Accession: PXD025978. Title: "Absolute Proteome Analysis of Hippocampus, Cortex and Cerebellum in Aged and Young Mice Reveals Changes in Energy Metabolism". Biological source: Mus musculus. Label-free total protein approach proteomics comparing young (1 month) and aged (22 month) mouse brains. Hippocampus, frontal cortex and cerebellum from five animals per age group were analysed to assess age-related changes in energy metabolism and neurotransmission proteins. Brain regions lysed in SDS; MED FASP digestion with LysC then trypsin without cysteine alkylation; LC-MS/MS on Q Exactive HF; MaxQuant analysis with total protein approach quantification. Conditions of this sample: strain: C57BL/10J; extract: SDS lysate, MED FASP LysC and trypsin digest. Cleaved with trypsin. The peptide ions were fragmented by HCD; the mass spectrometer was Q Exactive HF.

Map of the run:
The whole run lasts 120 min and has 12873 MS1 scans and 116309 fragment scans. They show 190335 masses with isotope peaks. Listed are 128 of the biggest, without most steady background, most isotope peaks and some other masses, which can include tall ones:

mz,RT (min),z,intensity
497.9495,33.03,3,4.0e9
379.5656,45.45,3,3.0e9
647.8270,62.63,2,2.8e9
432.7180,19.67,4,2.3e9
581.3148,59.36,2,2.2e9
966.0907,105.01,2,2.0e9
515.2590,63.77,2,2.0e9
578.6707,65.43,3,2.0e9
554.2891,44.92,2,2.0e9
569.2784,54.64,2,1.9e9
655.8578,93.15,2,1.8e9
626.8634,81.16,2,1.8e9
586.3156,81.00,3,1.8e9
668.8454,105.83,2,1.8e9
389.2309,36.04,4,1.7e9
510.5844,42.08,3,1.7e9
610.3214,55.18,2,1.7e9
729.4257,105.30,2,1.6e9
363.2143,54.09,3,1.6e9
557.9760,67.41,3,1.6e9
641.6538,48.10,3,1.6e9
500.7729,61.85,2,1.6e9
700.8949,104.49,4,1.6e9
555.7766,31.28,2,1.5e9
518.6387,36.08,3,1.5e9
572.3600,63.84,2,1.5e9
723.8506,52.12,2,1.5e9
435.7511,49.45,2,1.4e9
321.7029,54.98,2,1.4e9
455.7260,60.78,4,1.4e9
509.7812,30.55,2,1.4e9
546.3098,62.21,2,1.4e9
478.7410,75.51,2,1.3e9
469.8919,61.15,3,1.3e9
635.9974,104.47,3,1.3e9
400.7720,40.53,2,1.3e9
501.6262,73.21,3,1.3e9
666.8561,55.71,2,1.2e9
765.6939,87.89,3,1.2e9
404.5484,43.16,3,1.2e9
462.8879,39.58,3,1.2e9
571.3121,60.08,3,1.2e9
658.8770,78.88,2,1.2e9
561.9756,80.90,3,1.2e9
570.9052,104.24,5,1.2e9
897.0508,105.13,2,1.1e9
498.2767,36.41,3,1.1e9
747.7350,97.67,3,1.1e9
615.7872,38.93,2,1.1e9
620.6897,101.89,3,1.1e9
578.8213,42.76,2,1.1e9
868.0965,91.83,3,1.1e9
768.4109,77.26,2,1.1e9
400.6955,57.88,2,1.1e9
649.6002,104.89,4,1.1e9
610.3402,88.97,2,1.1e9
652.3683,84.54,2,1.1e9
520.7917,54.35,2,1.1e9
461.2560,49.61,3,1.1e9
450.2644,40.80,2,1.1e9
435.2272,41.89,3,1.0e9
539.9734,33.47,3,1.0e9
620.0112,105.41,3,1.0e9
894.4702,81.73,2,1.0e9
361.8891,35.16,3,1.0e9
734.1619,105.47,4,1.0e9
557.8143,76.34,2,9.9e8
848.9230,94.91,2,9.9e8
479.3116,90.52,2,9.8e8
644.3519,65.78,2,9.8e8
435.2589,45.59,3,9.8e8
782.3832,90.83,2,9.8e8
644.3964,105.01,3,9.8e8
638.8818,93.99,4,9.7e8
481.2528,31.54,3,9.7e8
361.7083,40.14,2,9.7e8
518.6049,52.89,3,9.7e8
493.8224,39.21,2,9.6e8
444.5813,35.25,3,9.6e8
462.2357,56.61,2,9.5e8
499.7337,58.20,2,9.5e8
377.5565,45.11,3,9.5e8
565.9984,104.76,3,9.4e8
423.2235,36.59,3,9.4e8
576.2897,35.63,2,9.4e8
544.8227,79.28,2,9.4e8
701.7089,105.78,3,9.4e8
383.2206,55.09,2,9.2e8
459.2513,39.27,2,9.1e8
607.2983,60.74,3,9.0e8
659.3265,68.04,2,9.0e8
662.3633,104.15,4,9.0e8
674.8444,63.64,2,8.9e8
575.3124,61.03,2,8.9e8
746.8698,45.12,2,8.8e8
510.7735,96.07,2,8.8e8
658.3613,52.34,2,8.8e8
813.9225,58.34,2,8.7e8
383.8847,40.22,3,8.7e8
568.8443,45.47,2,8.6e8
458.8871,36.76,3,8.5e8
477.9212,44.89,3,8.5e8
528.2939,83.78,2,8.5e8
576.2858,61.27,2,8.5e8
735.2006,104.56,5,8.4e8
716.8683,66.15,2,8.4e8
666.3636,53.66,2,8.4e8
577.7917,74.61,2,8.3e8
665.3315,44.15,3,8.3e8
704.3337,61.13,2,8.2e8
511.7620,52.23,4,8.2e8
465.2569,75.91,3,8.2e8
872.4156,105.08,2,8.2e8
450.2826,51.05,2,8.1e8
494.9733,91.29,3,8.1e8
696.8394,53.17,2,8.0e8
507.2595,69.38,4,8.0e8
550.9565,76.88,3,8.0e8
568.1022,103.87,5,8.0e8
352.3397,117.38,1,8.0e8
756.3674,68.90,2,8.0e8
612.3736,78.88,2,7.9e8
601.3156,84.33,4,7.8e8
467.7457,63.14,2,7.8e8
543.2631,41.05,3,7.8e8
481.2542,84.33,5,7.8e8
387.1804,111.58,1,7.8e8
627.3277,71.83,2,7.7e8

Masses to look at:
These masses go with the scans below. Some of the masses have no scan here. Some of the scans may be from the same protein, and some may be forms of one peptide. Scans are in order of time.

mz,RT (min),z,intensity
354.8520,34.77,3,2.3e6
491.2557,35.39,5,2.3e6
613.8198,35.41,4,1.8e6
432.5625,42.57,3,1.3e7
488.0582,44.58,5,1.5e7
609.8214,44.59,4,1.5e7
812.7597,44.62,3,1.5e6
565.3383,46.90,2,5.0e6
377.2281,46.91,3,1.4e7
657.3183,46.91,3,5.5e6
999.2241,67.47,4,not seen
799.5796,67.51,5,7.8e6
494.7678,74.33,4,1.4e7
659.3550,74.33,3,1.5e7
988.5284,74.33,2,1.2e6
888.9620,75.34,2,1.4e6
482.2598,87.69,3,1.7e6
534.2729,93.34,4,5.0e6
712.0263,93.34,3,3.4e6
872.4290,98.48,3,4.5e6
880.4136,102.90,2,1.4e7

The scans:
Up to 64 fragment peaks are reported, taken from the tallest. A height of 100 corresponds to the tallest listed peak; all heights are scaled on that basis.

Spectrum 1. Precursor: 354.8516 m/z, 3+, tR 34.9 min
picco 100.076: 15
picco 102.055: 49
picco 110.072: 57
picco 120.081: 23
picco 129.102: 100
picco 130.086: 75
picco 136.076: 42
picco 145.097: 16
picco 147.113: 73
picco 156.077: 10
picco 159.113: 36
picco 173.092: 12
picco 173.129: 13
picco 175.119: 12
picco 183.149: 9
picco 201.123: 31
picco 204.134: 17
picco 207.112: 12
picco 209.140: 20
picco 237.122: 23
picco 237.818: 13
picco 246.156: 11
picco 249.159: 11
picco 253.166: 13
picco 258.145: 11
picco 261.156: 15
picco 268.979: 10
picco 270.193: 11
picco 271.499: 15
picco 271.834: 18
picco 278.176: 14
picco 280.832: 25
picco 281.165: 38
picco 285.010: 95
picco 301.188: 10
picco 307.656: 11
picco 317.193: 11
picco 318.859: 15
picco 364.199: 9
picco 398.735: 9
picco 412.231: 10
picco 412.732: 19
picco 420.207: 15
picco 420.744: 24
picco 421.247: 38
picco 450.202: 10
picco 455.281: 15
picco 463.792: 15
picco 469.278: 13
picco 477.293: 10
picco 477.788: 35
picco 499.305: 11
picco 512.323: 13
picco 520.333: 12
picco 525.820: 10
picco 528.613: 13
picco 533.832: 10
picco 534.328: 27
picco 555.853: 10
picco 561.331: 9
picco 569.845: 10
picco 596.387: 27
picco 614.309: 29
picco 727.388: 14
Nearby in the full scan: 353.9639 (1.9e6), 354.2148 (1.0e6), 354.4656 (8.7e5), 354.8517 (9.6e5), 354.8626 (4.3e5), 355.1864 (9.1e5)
Sequences that fit:
* ATYIHNCLK (confidence 98%)
From: Vacuolar protein sorting-associated protein VTA1 homolog (Vta1, Q9CR26)
Matched peaks: y(1) 147.113, y(5) 614.309, y(5)^2 307.656, y(6) 727.388, y(6)^2 364.199, b(2) 173.092, y(1)-H2O 129.102, y(1)-NH3 130.086, a(2) 145.097, imm(H) 110.072, imm(Y) 136.076

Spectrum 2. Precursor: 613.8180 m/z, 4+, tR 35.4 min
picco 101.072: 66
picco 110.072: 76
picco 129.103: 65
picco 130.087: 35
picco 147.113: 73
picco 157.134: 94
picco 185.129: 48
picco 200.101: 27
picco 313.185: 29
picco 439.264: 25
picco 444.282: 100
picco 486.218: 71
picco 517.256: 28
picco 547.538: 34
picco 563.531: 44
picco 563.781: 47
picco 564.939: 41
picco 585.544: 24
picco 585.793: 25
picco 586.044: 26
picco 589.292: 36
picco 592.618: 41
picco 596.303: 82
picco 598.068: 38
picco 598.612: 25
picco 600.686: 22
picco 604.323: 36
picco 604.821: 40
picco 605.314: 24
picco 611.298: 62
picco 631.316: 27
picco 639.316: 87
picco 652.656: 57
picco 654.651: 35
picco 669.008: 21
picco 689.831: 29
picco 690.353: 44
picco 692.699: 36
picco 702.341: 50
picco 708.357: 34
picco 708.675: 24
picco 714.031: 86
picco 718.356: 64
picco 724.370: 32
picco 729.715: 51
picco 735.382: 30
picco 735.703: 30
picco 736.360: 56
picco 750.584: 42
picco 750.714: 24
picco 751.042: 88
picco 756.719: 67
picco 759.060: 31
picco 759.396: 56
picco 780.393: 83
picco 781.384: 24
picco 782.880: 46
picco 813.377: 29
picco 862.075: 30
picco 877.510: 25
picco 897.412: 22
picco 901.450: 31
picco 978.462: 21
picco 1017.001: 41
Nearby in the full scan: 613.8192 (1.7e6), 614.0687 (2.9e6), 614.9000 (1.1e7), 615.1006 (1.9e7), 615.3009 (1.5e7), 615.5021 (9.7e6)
Sequences that fit:
* LAQALHEM(ox)REQHDAQVRLYK (confidence 90%)
From: Lamin-B1 (Lmnb1, P14733)
Matched peaks: y(1) 147.113, y(7) 877.510, y(7)^2 439.264, y(15)^2 978.462, y(15)^3 652.656, y(16)^3 690.353, y(17)^3 714.031, y(18)^3 756.719, y(19)^3 780.393, y(19)^4 585.544, b(2) 185.129, b(3) 313.185, y(1)-H2O 129.103, y(1)-NH3 130.087, y(14)-NH3^2 901.450, b(10)-H2O^2 589.292, a(2) 157.134, imm(Q) 101.072, imm(H) 110.072, y(19)^4 M+1 585.793, y(19)^4 M+2 586.044

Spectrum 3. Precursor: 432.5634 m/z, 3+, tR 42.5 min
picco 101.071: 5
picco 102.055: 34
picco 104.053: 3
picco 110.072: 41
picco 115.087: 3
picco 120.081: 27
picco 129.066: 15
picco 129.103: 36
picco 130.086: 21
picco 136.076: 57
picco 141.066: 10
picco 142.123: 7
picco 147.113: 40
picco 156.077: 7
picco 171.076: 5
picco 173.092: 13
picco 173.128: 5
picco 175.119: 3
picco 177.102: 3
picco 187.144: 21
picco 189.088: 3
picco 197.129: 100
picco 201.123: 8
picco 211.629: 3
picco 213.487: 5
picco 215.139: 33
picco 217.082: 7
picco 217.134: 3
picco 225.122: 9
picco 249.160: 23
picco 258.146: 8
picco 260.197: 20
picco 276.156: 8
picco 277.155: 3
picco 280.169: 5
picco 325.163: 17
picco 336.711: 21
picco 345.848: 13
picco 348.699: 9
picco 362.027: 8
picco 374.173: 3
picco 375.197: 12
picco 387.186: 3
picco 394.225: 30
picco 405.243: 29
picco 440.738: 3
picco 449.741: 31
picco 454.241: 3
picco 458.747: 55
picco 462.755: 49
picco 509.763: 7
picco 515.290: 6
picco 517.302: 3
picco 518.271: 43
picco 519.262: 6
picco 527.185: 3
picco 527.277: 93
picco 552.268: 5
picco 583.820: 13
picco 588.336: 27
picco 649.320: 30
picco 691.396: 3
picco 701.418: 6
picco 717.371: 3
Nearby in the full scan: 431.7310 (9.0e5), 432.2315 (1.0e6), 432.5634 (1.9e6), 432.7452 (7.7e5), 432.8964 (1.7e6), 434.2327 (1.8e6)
Sequences that fit: unknown

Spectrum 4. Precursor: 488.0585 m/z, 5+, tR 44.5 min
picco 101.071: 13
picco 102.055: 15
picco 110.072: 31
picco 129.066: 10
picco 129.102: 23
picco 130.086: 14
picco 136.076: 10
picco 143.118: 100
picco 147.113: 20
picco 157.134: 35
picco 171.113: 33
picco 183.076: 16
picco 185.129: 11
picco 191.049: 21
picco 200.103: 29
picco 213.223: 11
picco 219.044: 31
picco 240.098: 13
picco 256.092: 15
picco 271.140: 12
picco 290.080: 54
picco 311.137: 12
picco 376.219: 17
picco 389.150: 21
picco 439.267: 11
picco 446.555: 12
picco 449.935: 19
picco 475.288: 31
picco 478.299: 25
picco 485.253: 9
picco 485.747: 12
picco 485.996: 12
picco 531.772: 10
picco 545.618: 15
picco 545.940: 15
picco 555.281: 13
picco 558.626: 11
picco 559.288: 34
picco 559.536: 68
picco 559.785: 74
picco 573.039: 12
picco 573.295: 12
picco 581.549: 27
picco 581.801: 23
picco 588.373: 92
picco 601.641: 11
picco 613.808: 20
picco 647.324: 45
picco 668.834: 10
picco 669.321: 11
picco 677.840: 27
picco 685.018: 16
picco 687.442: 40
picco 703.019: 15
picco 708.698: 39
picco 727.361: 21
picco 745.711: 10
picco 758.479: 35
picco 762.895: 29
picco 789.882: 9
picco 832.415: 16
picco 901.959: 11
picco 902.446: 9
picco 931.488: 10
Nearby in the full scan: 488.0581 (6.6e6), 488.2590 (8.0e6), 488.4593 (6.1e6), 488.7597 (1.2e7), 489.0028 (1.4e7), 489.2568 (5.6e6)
Relative to scan 2, this peptide measures about 15.99 Da lighter. Shared peaks include scan 2's b(2), y(1) and y(7)^2. Moved by the same mass, divided by the ion's charge: that scan's y(15)^3 to 647.324, y(16)^3 to 685.018, y(17)^3 to 708.698.
Sequences that fit:
* LAQALHEMREQHDAQVRLYK (confidence 90%)
From: Lamin-B1 (Lmnb1, P14733)
Matched peaks: y(1) 147.113, y(7)^2 439.267, y(13)^3 558.626, y(14)^2 901.959, y(14)^3 601.641, y(15)^3 647.324, y(16)^3 685.018, y(17)^3 708.698, b(2) 185.129, y(1)-H2O 129.102, y(1)-NH3 130.086, a(2) 157.134, imm(Q) 101.071, imm(E) 102.055, imm(H) 110.072, imm(Y) 136.076

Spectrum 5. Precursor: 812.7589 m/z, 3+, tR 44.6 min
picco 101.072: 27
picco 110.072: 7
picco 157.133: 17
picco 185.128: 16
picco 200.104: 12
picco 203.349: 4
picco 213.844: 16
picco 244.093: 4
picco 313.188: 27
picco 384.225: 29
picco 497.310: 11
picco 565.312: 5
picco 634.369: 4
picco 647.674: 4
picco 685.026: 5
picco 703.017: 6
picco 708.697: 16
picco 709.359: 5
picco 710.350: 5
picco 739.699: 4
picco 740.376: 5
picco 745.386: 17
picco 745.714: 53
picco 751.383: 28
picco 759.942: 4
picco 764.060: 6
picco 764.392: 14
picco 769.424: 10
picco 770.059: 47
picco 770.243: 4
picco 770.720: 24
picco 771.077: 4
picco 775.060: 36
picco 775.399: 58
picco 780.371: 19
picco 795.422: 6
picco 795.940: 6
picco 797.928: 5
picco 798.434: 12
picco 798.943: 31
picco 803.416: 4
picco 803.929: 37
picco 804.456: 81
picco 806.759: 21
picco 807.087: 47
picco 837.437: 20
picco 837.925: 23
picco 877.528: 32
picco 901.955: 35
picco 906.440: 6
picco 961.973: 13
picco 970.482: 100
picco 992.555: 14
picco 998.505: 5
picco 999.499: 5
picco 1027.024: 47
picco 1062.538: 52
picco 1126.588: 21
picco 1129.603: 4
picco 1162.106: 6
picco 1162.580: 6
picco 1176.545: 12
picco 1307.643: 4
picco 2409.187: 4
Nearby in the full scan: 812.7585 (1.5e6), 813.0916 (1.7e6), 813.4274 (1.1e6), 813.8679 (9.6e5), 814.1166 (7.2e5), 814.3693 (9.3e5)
Same neutral mass as scan 4, in a different charge state and at about the same time. The peaks in common include scan 4's b(2), y(14)^2 and y(17)^3.
Sequences that fit:
* LAQALHEMREQHDAQVRLYK (confidence 99%)
From: Lamin-B1 (Lmnb1, P14733)
Matched peaks: y(7) 877.528, y(8) 992.555, y(9) 1129.603, y(9)^2 565.312, y(13)^2 837.437, y(14)^2 901.955, y(15)^2 970.482, y(16)^2 1027.024, y(17)^2 1062.538, y(17)^3 708.697, y(18)^2 1126.588, y(18)^3 751.383, y(19)^2 1162.106, y(19)^3 775.060, b(2) 185.128, b(3) 313.188, b(4) 384.225, b(5) 497.310, b(6) 634.369, b(11) 1307.643, b(13)^2 780.371, y(15)-NH3^2 961.973, b(10)-NH3 1162.580, b(17)-H2O^2 998.505, a(2) 157.133, precursor-H2O^3 806.759, precursor-NH3^3 807.087, int(AQ) 200.104, imm(Q) 101.072, imm(H) 110.072, y(19)^3 M+1 775.399

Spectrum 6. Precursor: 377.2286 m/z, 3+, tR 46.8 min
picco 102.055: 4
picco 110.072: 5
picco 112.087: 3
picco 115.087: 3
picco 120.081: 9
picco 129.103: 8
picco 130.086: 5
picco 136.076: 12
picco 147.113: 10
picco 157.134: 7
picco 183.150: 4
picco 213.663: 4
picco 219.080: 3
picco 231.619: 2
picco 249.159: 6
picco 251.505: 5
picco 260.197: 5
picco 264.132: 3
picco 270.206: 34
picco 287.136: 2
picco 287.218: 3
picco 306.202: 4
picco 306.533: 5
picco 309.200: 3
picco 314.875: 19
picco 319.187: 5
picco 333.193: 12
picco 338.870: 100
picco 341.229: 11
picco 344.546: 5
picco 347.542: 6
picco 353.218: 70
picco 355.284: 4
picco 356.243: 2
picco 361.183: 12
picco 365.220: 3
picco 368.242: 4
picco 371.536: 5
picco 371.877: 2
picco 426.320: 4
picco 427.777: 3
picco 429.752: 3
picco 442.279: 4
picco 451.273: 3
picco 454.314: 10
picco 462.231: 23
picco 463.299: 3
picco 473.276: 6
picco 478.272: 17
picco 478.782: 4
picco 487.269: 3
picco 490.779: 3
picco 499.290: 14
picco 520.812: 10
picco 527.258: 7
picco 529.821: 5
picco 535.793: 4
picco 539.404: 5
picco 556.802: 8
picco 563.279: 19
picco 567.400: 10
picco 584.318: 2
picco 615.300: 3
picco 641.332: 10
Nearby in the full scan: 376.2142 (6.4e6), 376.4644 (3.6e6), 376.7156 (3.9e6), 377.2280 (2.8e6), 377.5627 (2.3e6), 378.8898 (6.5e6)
Sequences that fit:
* ALRLLTTGRE (confidence 99%)
From: Vacuolar protein sorting-associated protein VTA1 homolog (Vta1, Q9CR26)
Matched peaks: y(3) 361.183, y(4) 462.231, y(4)^2 231.619, y(5) 563.279, y(8)^2 473.276, y(9)^2 529.821, b(3) 341.229, b(4) 454.314, b(5) 567.400, y(2)-NH3 287.136, y(9)-H2O^2 520.812, a(2) 157.134, a(4) 426.320, a(5) 539.404, imm(E) 102.055, imm(R-NH3) 112.087

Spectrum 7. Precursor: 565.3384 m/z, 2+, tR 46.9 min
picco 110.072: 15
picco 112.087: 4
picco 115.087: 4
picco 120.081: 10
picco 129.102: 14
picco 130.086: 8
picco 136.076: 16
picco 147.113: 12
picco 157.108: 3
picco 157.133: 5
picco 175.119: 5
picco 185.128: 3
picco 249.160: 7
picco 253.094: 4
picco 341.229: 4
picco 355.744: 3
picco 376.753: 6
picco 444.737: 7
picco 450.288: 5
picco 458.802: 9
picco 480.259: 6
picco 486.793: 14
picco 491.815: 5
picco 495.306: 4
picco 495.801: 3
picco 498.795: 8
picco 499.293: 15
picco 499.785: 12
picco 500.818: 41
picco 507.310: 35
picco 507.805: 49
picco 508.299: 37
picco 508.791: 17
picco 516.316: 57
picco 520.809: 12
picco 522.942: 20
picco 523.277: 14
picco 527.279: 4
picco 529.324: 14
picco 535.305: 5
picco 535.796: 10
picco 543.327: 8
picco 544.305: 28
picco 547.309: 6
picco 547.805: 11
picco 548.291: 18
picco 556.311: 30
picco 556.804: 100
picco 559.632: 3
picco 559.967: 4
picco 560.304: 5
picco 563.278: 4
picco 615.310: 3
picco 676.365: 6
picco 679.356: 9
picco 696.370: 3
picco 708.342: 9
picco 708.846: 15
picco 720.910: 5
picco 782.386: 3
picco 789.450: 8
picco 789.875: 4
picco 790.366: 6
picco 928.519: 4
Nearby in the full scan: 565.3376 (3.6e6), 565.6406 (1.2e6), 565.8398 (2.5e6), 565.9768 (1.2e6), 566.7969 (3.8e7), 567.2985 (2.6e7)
Sequences that fit:
* ALRLLTTGRE (confidence 90%)
From: Vacuolar protein sorting-associated protein VTA1 homolog (Vta1, Q9CR26)
Matched peaks: y(5) 563.278, y(6) 676.365, y(7) 789.450, b(2) 185.128, b(3) 341.229, b(9)^2 491.815, y(8)-NH3 928.519, y(9)-H2O^2 520.809, a(2) 157.133, imm(R-NH3) 112.087

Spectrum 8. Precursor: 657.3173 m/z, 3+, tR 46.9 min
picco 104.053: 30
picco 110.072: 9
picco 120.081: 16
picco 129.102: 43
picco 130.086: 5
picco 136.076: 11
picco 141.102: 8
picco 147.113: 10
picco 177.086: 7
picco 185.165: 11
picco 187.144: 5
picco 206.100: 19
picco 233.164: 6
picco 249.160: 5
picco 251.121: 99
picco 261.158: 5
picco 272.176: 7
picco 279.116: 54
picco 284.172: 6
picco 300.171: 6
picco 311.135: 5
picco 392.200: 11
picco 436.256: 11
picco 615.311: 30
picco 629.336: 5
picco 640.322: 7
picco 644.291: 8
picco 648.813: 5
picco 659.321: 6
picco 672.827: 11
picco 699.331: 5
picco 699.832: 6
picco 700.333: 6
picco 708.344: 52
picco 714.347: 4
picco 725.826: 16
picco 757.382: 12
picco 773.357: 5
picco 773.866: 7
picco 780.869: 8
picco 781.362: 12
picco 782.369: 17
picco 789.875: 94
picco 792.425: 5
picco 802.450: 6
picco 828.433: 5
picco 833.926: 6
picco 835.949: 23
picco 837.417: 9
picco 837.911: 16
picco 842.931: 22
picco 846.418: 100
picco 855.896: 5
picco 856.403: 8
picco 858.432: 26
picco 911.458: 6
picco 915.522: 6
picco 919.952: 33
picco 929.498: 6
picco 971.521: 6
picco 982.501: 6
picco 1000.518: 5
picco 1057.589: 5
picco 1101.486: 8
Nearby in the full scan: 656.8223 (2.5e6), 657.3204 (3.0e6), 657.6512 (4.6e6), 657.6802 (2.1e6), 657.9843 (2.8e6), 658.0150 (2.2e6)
Sequences that fit:
* MFLYADNEDRAGRFHK (confidence 99%)
From: Vacuolar protein sorting-associated protein VTA1 homolog (Vta1, Q9CR26)
Matched peaks: y(1) 147.113, y(2) 284.172, y(7)^2 436.256, y(10)^2 615.311, y(11)^2 672.827, y(12)^2 708.344, y(13)^2 789.875, y(14)^2 846.418, y(15)^2 919.952, b(2) 279.116, b(3) 392.200, y(1)-H2O 129.102, y(1)-NH3 130.086, y(12)-H2O^2 699.331, y(12)-NH3^2 699.832, y(13)-H2O^2 780.869, y(13)-NH3^2 781.362, y(14)-H2O^2 837.417, y(14)-NH3^2 837.911, a(2) 251.121, int(FL-CO) 233.164, int(FL) 261.158, imm(M) 104.053, imm(H) 110.072, imm(F) 120.081, imm(Y) 136.076, y(12)-NH3^2 M+1 700.333
Apparently also in the isolation window: GTKPPSPYATITVGETSHK (3+), giving y(7) 757.382, y(8) 858.432, y(9) 971.521, b(10) 1000.518

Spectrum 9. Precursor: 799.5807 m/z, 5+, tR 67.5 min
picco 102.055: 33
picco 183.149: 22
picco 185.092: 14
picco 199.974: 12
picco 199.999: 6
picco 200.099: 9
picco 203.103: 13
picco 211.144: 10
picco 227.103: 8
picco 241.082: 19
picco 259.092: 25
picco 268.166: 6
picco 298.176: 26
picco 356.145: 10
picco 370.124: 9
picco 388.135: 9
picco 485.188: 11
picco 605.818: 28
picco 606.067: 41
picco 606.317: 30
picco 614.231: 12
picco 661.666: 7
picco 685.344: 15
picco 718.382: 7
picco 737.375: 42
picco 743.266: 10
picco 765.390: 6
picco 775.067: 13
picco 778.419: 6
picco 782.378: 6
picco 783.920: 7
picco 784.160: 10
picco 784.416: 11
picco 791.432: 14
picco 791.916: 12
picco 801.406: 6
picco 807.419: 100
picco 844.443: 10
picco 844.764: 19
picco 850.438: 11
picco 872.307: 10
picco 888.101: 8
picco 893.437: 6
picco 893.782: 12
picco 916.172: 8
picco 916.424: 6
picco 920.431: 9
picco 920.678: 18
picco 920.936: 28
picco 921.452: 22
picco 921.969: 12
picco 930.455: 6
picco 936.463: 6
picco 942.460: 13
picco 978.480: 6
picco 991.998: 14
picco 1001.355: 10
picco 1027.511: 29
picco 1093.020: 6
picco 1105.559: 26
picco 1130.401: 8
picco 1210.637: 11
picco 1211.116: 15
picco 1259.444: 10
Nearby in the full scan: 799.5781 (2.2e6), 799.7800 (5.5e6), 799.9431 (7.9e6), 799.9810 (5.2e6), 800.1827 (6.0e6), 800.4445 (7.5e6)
Sequences that fit:
* TTIPEEEEEEEEEPIGVAVEEERFHQQGAPRASNK (confidence 90%)
From: Lamin-B1 (Lmnb1, P14733)
Matched peaks: y(16)^2 942.460, y(17)^2 991.998, y(17)^3 661.666, y(18)^2 1027.511, y(18)^3 685.344, y(20)^2 1105.559, y(20)^3 737.375, y(21)^3 775.067, y(22)^2 1210.637, y(22)^3 807.419, y(23)^3 850.438, y(25)^3 936.463, b(2) 203.103, b(2)-H2O 185.092, b(3)-H2O 298.176, int(PIG) 268.166, int(PEE) 356.145, int(EEE-H2O) 370.124, int(EEE) 388.135, int(PEEE) 485.188, int(PEEEE) 614.231, imm(E) 102.055

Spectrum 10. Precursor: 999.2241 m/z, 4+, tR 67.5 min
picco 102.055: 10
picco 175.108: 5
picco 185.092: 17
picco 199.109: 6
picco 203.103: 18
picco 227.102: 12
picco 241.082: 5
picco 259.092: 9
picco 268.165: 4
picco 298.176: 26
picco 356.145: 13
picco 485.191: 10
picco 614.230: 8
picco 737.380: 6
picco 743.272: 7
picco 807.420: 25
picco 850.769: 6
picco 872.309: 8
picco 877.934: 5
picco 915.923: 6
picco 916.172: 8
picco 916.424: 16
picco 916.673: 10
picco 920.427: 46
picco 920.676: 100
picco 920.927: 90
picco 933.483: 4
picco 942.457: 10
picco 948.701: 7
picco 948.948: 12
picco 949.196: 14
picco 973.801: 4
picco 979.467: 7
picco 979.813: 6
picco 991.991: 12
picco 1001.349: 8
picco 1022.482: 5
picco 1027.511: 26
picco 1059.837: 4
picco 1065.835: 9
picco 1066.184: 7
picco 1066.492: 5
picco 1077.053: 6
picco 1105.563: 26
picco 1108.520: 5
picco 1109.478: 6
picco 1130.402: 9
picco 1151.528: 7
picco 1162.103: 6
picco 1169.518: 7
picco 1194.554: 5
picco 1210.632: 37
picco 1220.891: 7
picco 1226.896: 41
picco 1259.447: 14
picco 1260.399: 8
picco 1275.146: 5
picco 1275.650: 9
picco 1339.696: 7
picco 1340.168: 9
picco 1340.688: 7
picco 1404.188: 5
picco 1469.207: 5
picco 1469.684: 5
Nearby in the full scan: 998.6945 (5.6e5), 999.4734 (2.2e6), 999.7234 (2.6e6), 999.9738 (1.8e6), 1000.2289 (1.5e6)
Same neutral mass as scan 9, in a different charge state and at about the same time. Shared peaks include scan 9's b(2), y(16)^2, y(17)^2, y(18)^2, y(20)^2, y(20)^3, y(22)^2 and y(22)^3.
Sequences that fit:
* TTIPEEEEEEEEEPIGVAVEEERFHQQGAPRASNK (confidence 99%)
From: Lamin-B1 (Lmnb1, P14733)
Matched peaks: y(12) 1340.688, y(15)^2 877.934, y(16)^2 942.457, y(17)^2 991.991, y(18)^2 1027.511, y(19)^2 1077.053, y(20)^2 1105.563, y(20)^3 737.380, y(21)^2 1162.103, y(22)^2 1210.632, y(22)^3 807.420, y(23)^2 1275.146, y(25)^2 1404.188, y(26)^3 979.467, y(27)^3 1022.482, y(29)^3 1108.520, y(30)^3 1151.528, y(31)^3 1194.554, y(32)^3 1226.896, y(32)^4 920.427, y(33)^4 948.701, b(2) 203.103, b(25)^2 1469.684, b(2)-H2O 185.092, b(3)-H2O 298.176, a(2) 175.108, int(PIG) 268.165, int(PEE) 356.145, int(PEEE) 485.191, int(PEEEE) 614.230, int(PEEEEE) 743.272, imm(E) 102.055, y(32)^4 M+1 920.676, y(32)^4 M+2 920.927, y(33)^4 M+1 948.948, y(33)^4 M+2 949.196, y(23)^2 M+1 1275.650

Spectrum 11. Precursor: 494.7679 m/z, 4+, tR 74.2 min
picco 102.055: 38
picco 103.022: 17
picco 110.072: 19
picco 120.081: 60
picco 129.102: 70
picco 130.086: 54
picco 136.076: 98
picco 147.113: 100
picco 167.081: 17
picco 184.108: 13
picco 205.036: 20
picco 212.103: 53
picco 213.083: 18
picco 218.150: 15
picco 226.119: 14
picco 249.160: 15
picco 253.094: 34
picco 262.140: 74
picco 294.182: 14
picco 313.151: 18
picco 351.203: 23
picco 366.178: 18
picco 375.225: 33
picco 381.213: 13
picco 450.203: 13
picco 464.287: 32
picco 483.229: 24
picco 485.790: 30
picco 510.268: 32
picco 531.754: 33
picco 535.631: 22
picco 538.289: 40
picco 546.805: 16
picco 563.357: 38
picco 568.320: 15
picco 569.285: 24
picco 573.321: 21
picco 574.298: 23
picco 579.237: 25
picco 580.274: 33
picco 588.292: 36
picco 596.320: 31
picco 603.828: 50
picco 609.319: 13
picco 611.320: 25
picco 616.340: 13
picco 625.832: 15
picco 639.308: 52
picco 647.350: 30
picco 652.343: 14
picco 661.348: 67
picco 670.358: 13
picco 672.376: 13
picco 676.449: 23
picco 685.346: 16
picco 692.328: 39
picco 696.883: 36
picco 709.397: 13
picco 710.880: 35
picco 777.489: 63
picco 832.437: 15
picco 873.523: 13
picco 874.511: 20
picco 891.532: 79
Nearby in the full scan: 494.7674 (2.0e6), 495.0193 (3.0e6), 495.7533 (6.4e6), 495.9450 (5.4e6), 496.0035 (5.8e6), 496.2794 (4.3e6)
Sequences that fit:
* EELRELNDRLAVYIDK (confidence 99%)
From: Lamin-B1 (Lmnb1, P14733)
Matched peaks: y(1) 147.113, y(2) 262.140, y(3) 375.225, y(4) 538.289, y(9)^2 546.805, y(10)^2 603.828, y(13)^3 535.631, y(14)^3 573.321, y(15)^3 616.340, b(11)^2 670.358, y(1)-H2O 129.102, y(1)-NH3 130.086, b(4)-H2O 510.268, b(5)-H2O 639.308, b(9)-H2O^2 569.285, b(10)-H2O^2 625.832, b(11)-H2O^2 661.348, b(12)-H2O^2 710.880, a(1) 102.055, imm(Y) 136.076
Apparently also in the isolation window: DHIVDPRDNILIECEAK (4+), giving y(2) 218.150, b(2) 253.094, b(3) 366.178, y(4) 450.203, b(5) 580.274, y(6) 692.328

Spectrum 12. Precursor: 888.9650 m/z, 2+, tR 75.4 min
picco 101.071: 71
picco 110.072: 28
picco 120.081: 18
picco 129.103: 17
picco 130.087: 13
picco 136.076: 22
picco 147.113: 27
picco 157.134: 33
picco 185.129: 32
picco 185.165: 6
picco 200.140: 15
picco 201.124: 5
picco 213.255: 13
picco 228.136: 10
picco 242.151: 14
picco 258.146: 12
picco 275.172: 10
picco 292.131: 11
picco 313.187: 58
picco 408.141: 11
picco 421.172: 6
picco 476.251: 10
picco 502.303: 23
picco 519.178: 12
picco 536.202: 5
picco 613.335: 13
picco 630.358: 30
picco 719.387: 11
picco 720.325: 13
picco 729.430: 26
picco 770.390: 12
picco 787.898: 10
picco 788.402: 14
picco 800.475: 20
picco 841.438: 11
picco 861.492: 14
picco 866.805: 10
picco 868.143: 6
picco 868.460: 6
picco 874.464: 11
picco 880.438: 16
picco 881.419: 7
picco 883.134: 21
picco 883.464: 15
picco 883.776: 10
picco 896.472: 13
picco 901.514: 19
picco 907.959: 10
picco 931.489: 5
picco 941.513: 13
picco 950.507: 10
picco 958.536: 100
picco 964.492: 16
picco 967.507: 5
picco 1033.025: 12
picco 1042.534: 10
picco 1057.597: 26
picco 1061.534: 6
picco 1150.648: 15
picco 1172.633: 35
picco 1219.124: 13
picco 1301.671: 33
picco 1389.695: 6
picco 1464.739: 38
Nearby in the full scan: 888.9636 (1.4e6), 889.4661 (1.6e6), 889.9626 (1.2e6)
Sequences that fit:
* ALQYEDVGTAVQNLQK (confidence 99%)
From: Vacuolar protein sorting-associated protein VTA1 homolog (Vta1, Q9CR26)
Matched peaks: y(1) 147.113, y(2) 275.172, y(4) 502.303, y(5) 630.358, y(6) 729.430, y(7) 800.475, y(8) 901.514, y(9) 958.536, y(10) 1057.597, y(11) 1172.633, y(12) 1301.671, y(13) 1464.739, b(2) 185.129, b(3) 313.187, b(4) 476.251, b(6) 720.325, y(1)-H2O 129.103, y(1)-NH3 130.087, y(2)-NH3 258.146, y(5)-NH3 613.335, y(9)-NH3 941.513, y(14)-H2O^2 787.898, a(2) 157.134, precursor-NH3^2 880.438, int(VQ-CO) 200.140, int(VQ) 228.136, int(LQ) 242.151, int(QY) 292.131, int(YED) 408.141, int(QYE) 421.172, int(QYED) 536.202, imm(Q) 101.071, imm(Y) 136.076, y(14)-H2O^2 M+1 788.402

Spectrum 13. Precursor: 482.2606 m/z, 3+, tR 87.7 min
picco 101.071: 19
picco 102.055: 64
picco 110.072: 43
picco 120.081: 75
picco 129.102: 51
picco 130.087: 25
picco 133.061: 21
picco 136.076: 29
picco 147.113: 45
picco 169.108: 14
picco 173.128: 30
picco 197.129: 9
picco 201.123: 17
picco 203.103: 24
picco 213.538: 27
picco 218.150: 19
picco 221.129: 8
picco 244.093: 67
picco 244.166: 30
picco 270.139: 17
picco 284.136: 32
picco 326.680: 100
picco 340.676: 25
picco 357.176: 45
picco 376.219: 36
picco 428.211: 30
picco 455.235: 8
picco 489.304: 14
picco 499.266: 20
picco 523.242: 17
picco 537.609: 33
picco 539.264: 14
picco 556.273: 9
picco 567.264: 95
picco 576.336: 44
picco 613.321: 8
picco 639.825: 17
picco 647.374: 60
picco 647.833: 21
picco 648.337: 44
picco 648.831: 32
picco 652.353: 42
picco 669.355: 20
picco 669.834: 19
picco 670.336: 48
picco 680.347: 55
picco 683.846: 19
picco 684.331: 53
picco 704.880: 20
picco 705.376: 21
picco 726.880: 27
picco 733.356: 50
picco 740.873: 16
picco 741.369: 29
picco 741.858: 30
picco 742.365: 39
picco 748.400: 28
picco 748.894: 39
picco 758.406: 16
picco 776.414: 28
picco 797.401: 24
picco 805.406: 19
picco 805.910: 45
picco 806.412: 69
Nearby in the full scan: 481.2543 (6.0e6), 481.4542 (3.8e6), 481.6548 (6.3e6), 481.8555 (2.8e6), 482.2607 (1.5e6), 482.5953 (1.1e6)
Sequences that fit:
* DQIAQLEASLSAAK (confidence 99%)
From: Lamin-B1 (Lmnb1, P14733)
Matched peaks: y(1) 147.113, y(2) 218.150, y(4) 376.219, y(5) 489.304, y(6) 576.336, y(7) 647.374, y(8) 776.414, b(2) 244.093, b(3) 357.176, b(4) 428.211, b(5) 556.273, b(6) 669.355, y(1)-H2O 129.102, y(1)-NH3 130.087, y(2)-NH3 201.123, y(8)-H2O 758.406, imm(Q) 101.071, imm(E) 102.055

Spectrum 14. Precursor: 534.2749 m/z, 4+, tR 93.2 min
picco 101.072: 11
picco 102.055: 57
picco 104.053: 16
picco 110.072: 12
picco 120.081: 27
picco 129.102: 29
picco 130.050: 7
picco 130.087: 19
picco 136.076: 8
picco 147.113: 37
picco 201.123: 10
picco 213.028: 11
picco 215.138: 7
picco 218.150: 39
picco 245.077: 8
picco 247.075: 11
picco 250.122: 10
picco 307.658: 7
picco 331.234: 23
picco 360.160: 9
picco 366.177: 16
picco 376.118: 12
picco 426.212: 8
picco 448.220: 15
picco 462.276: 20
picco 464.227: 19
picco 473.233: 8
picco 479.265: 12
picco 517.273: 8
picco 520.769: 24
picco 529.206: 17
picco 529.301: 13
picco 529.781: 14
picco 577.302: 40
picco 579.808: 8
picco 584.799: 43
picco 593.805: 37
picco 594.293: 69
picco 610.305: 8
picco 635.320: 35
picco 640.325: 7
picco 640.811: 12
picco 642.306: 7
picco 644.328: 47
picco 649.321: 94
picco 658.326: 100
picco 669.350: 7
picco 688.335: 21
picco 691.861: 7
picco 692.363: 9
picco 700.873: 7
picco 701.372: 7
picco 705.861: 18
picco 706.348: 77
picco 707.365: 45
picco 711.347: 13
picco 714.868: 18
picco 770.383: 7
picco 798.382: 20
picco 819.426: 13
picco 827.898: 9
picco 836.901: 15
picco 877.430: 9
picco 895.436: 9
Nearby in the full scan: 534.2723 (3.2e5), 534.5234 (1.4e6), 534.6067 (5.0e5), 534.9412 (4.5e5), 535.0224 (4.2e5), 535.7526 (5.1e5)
Sequences that fit:
* ESRACLERIQELEDMLAK (confidence 99%)
From: Lamin-B1 (Lmnb1, P14733)
Matched peaks: y(1) 147.113, y(2) 218.150, y(3) 331.234, y(4) 462.276, y(5) 577.302, y(6) 706.348, y(7) 819.426, b(8)^2 473.233, b(10)^2 593.805, b(11)^2 658.326, b(12)^2 714.868, b(14)^2 836.901, y(1)-H2O 129.102, y(1)-NH3 130.087, y(2)-NH3 201.123, y(6)-H2O 688.335, b(4)-H2O 426.212, b(6)-H2O 642.306, b(8)-H2O^2 464.227, b(9)-H2O^2 520.769, b(10)-H2O^2 584.799, b(11)-H2O^2 649.321, b(12)-H2O^2 705.861, b(13)-H2O^2 770.383, b(14)-H2O^2 827.898, a(1) 102.055, int(ED) 245.077, int(DM) 247.075, int(DML) 360.160, int(EDM) 376.118, imm(Q) 101.072, imm(M) 104.053

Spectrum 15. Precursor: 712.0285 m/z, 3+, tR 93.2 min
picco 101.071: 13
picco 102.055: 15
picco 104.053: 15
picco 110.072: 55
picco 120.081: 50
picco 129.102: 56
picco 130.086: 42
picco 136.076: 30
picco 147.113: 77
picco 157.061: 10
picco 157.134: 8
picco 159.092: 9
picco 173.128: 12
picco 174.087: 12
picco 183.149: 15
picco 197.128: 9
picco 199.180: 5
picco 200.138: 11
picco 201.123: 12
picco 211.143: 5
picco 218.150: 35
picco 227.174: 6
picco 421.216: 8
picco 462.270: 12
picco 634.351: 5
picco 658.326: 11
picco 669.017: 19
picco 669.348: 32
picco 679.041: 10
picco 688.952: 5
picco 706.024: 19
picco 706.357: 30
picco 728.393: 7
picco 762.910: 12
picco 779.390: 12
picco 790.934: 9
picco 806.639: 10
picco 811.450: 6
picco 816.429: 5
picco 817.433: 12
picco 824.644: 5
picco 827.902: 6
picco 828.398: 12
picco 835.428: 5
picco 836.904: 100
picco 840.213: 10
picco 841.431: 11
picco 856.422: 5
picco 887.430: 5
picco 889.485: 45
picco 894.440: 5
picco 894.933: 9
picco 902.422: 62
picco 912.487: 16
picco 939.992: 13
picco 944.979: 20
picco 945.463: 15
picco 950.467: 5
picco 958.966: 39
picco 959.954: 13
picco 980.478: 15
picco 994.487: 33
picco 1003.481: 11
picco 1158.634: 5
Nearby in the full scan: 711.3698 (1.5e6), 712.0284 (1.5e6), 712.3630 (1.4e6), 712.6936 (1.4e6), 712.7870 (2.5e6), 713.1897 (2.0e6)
The same neutral mass as scan 14, in a different charge state and at about the same time. Recurring here: scan 14's b(11)^2, b(14)^2, y(1) and y(2).
Sequences that fit:
* ESRACLERIQELEDMLAK (confidence 90%)
From: Lamin-B1 (Lmnb1, P14733)
Matched peaks: y(1) 147.113, y(2) 218.150, y(17)^3 669.017, b(8) 945.463, b(11)^2 658.326, b(13)^2 779.390, b(14)^2 836.904, b(15)^2 902.422, b(16)^2 958.966, b(17)^2 994.487, y(1)-H2O 129.102, y(1)-NH3 130.086, y(2)-H2O 200.138, y(2)-NH3 201.123, b(14)-H2O^2 827.902, a(1) 102.055, precursor-H2O^3 706.024, imm(Q) 101.071, imm(M) 104.053, y(17)^3 M+1 669.348, precursor-H2O^3 M+1 706.357

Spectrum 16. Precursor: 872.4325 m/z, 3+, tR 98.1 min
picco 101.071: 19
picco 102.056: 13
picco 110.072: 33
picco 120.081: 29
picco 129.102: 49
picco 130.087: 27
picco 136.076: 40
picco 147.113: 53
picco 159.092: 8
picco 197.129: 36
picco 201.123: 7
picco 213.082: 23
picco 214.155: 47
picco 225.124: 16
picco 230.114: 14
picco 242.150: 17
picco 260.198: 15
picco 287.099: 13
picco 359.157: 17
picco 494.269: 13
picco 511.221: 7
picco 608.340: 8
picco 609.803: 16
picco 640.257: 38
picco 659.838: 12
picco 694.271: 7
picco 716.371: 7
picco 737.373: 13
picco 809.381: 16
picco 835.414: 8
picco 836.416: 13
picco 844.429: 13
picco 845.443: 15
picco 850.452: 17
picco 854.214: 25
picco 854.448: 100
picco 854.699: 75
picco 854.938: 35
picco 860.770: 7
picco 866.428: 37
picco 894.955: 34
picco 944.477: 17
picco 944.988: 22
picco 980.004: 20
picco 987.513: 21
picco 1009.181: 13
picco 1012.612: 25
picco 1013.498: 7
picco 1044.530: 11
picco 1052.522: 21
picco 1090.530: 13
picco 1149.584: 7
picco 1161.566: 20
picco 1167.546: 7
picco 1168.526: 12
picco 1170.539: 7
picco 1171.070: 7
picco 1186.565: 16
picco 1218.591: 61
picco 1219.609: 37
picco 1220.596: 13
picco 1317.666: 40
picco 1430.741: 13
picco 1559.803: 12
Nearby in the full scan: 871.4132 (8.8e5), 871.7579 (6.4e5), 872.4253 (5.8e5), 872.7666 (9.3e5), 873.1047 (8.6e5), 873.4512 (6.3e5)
Sequences that fit:
* QLGDNEAVTQEIVGCAHLENYALK (confidence 99%)
From: Vacuolar protein sorting-associated protein VTA1 homolog (Vta1, Q9CR26)
Matched peaks: y(1) 147.113, y(2) 260.198, y(5) 608.340, y(6) 737.373, y(7) 850.452, y(8) 987.513, y(8)^2 494.269, y(10) 1161.566, y(11) 1218.591, y(11)^2 609.803, y(12) 1317.666, y(13) 1430.741, y(14) 1559.803, y(15)^2 844.429, y(16)^2 894.955, y(17)^2 944.477, y(18)^2 980.004, y(19)^2 1044.530, b(2) 242.150, y(1)-H2O 129.102, y(1)-NH3 130.087, y(15)-H2O^2 835.414, b(2)-NH3 225.124, b(5)-NH3 511.221, b(6)-NH3 640.257, b(8)-H2O 809.381, b(11)-H2O 1167.546, b(11)-NH3 1168.526, a(1) 101.071, a(2) 214.155, precursor-H2O^3 866.428, int(VT) 201.123, int(TQ) 230.114, int(GDN) 287.099, int(TQE) 359.157, imm(E) 102.056, imm(H) 110.072, imm(Y) 136.076

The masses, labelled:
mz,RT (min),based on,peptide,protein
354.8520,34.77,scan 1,ATYIHNCLK,Vta1
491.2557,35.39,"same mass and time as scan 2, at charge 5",LAQALHEM(ox)REQHDAQVRLYK,Lmnb1
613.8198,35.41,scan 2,LAQALHEM(ox)REQHDAQVRLYK,Lmnb1
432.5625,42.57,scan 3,unassigned,-
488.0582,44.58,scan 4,LAQALHEMREQHDAQVRLYK,Lmnb1
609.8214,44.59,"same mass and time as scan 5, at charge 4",LAQALHEMREQHDAQVRLYK,Lmnb1
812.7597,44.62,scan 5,LAQALHEMREQHDAQVRLYK,Lmnb1
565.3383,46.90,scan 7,ALRLLTTGRE,Vta1
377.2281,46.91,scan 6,ALRLLTTGRE,Vta1
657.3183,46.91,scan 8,MFLYADNEDRAGRFHK,Vta1
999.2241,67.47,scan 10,TTIPEEEEEEEEEPIGVAVEEERFHQQGAPRASNK,Lmnb1
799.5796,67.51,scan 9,TTIPEEEEEEEEEPIGVAVEEERFHQQGAPRASNK,Lmnb1
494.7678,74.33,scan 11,EELRELNDRLAVYIDK,Lmnb1
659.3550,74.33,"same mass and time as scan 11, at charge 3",EELRELNDRLAVYIDK,Lmnb1
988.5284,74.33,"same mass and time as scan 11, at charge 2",EELRELNDRLAVYIDK,Lmnb1
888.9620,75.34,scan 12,ALQYEDVGTAVQNLQK,Vta1
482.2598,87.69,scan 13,DQIAQLEASLSAAK,Lmnb1
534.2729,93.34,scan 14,ESRACLERIQELEDMLAK,Lmnb1
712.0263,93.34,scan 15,ESRACLERIQELEDMLAK,Lmnb1
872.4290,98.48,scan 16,QLGDNEAVTQEIVGCAHLENYALK,Vta1
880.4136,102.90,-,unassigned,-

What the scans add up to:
- Scans 1, 6, 7, 8, 12 and 16: 5 peptides of Vacuolar protein sorting-associated protein VTA1 homolog (Vta1, Q9CR26). These scans cover residues 73-112, 149-157 and 284-309 of its 309 residues.
- Scans 2, 4, 5, 9, 10, 11, 13, 14 and 15: 5 peptides of Lamin-B1 (Lmnb1, P14733). These scans cover residues 35-50, 169-182, 243-262, 314-331 and 549-583 of its 588 residues.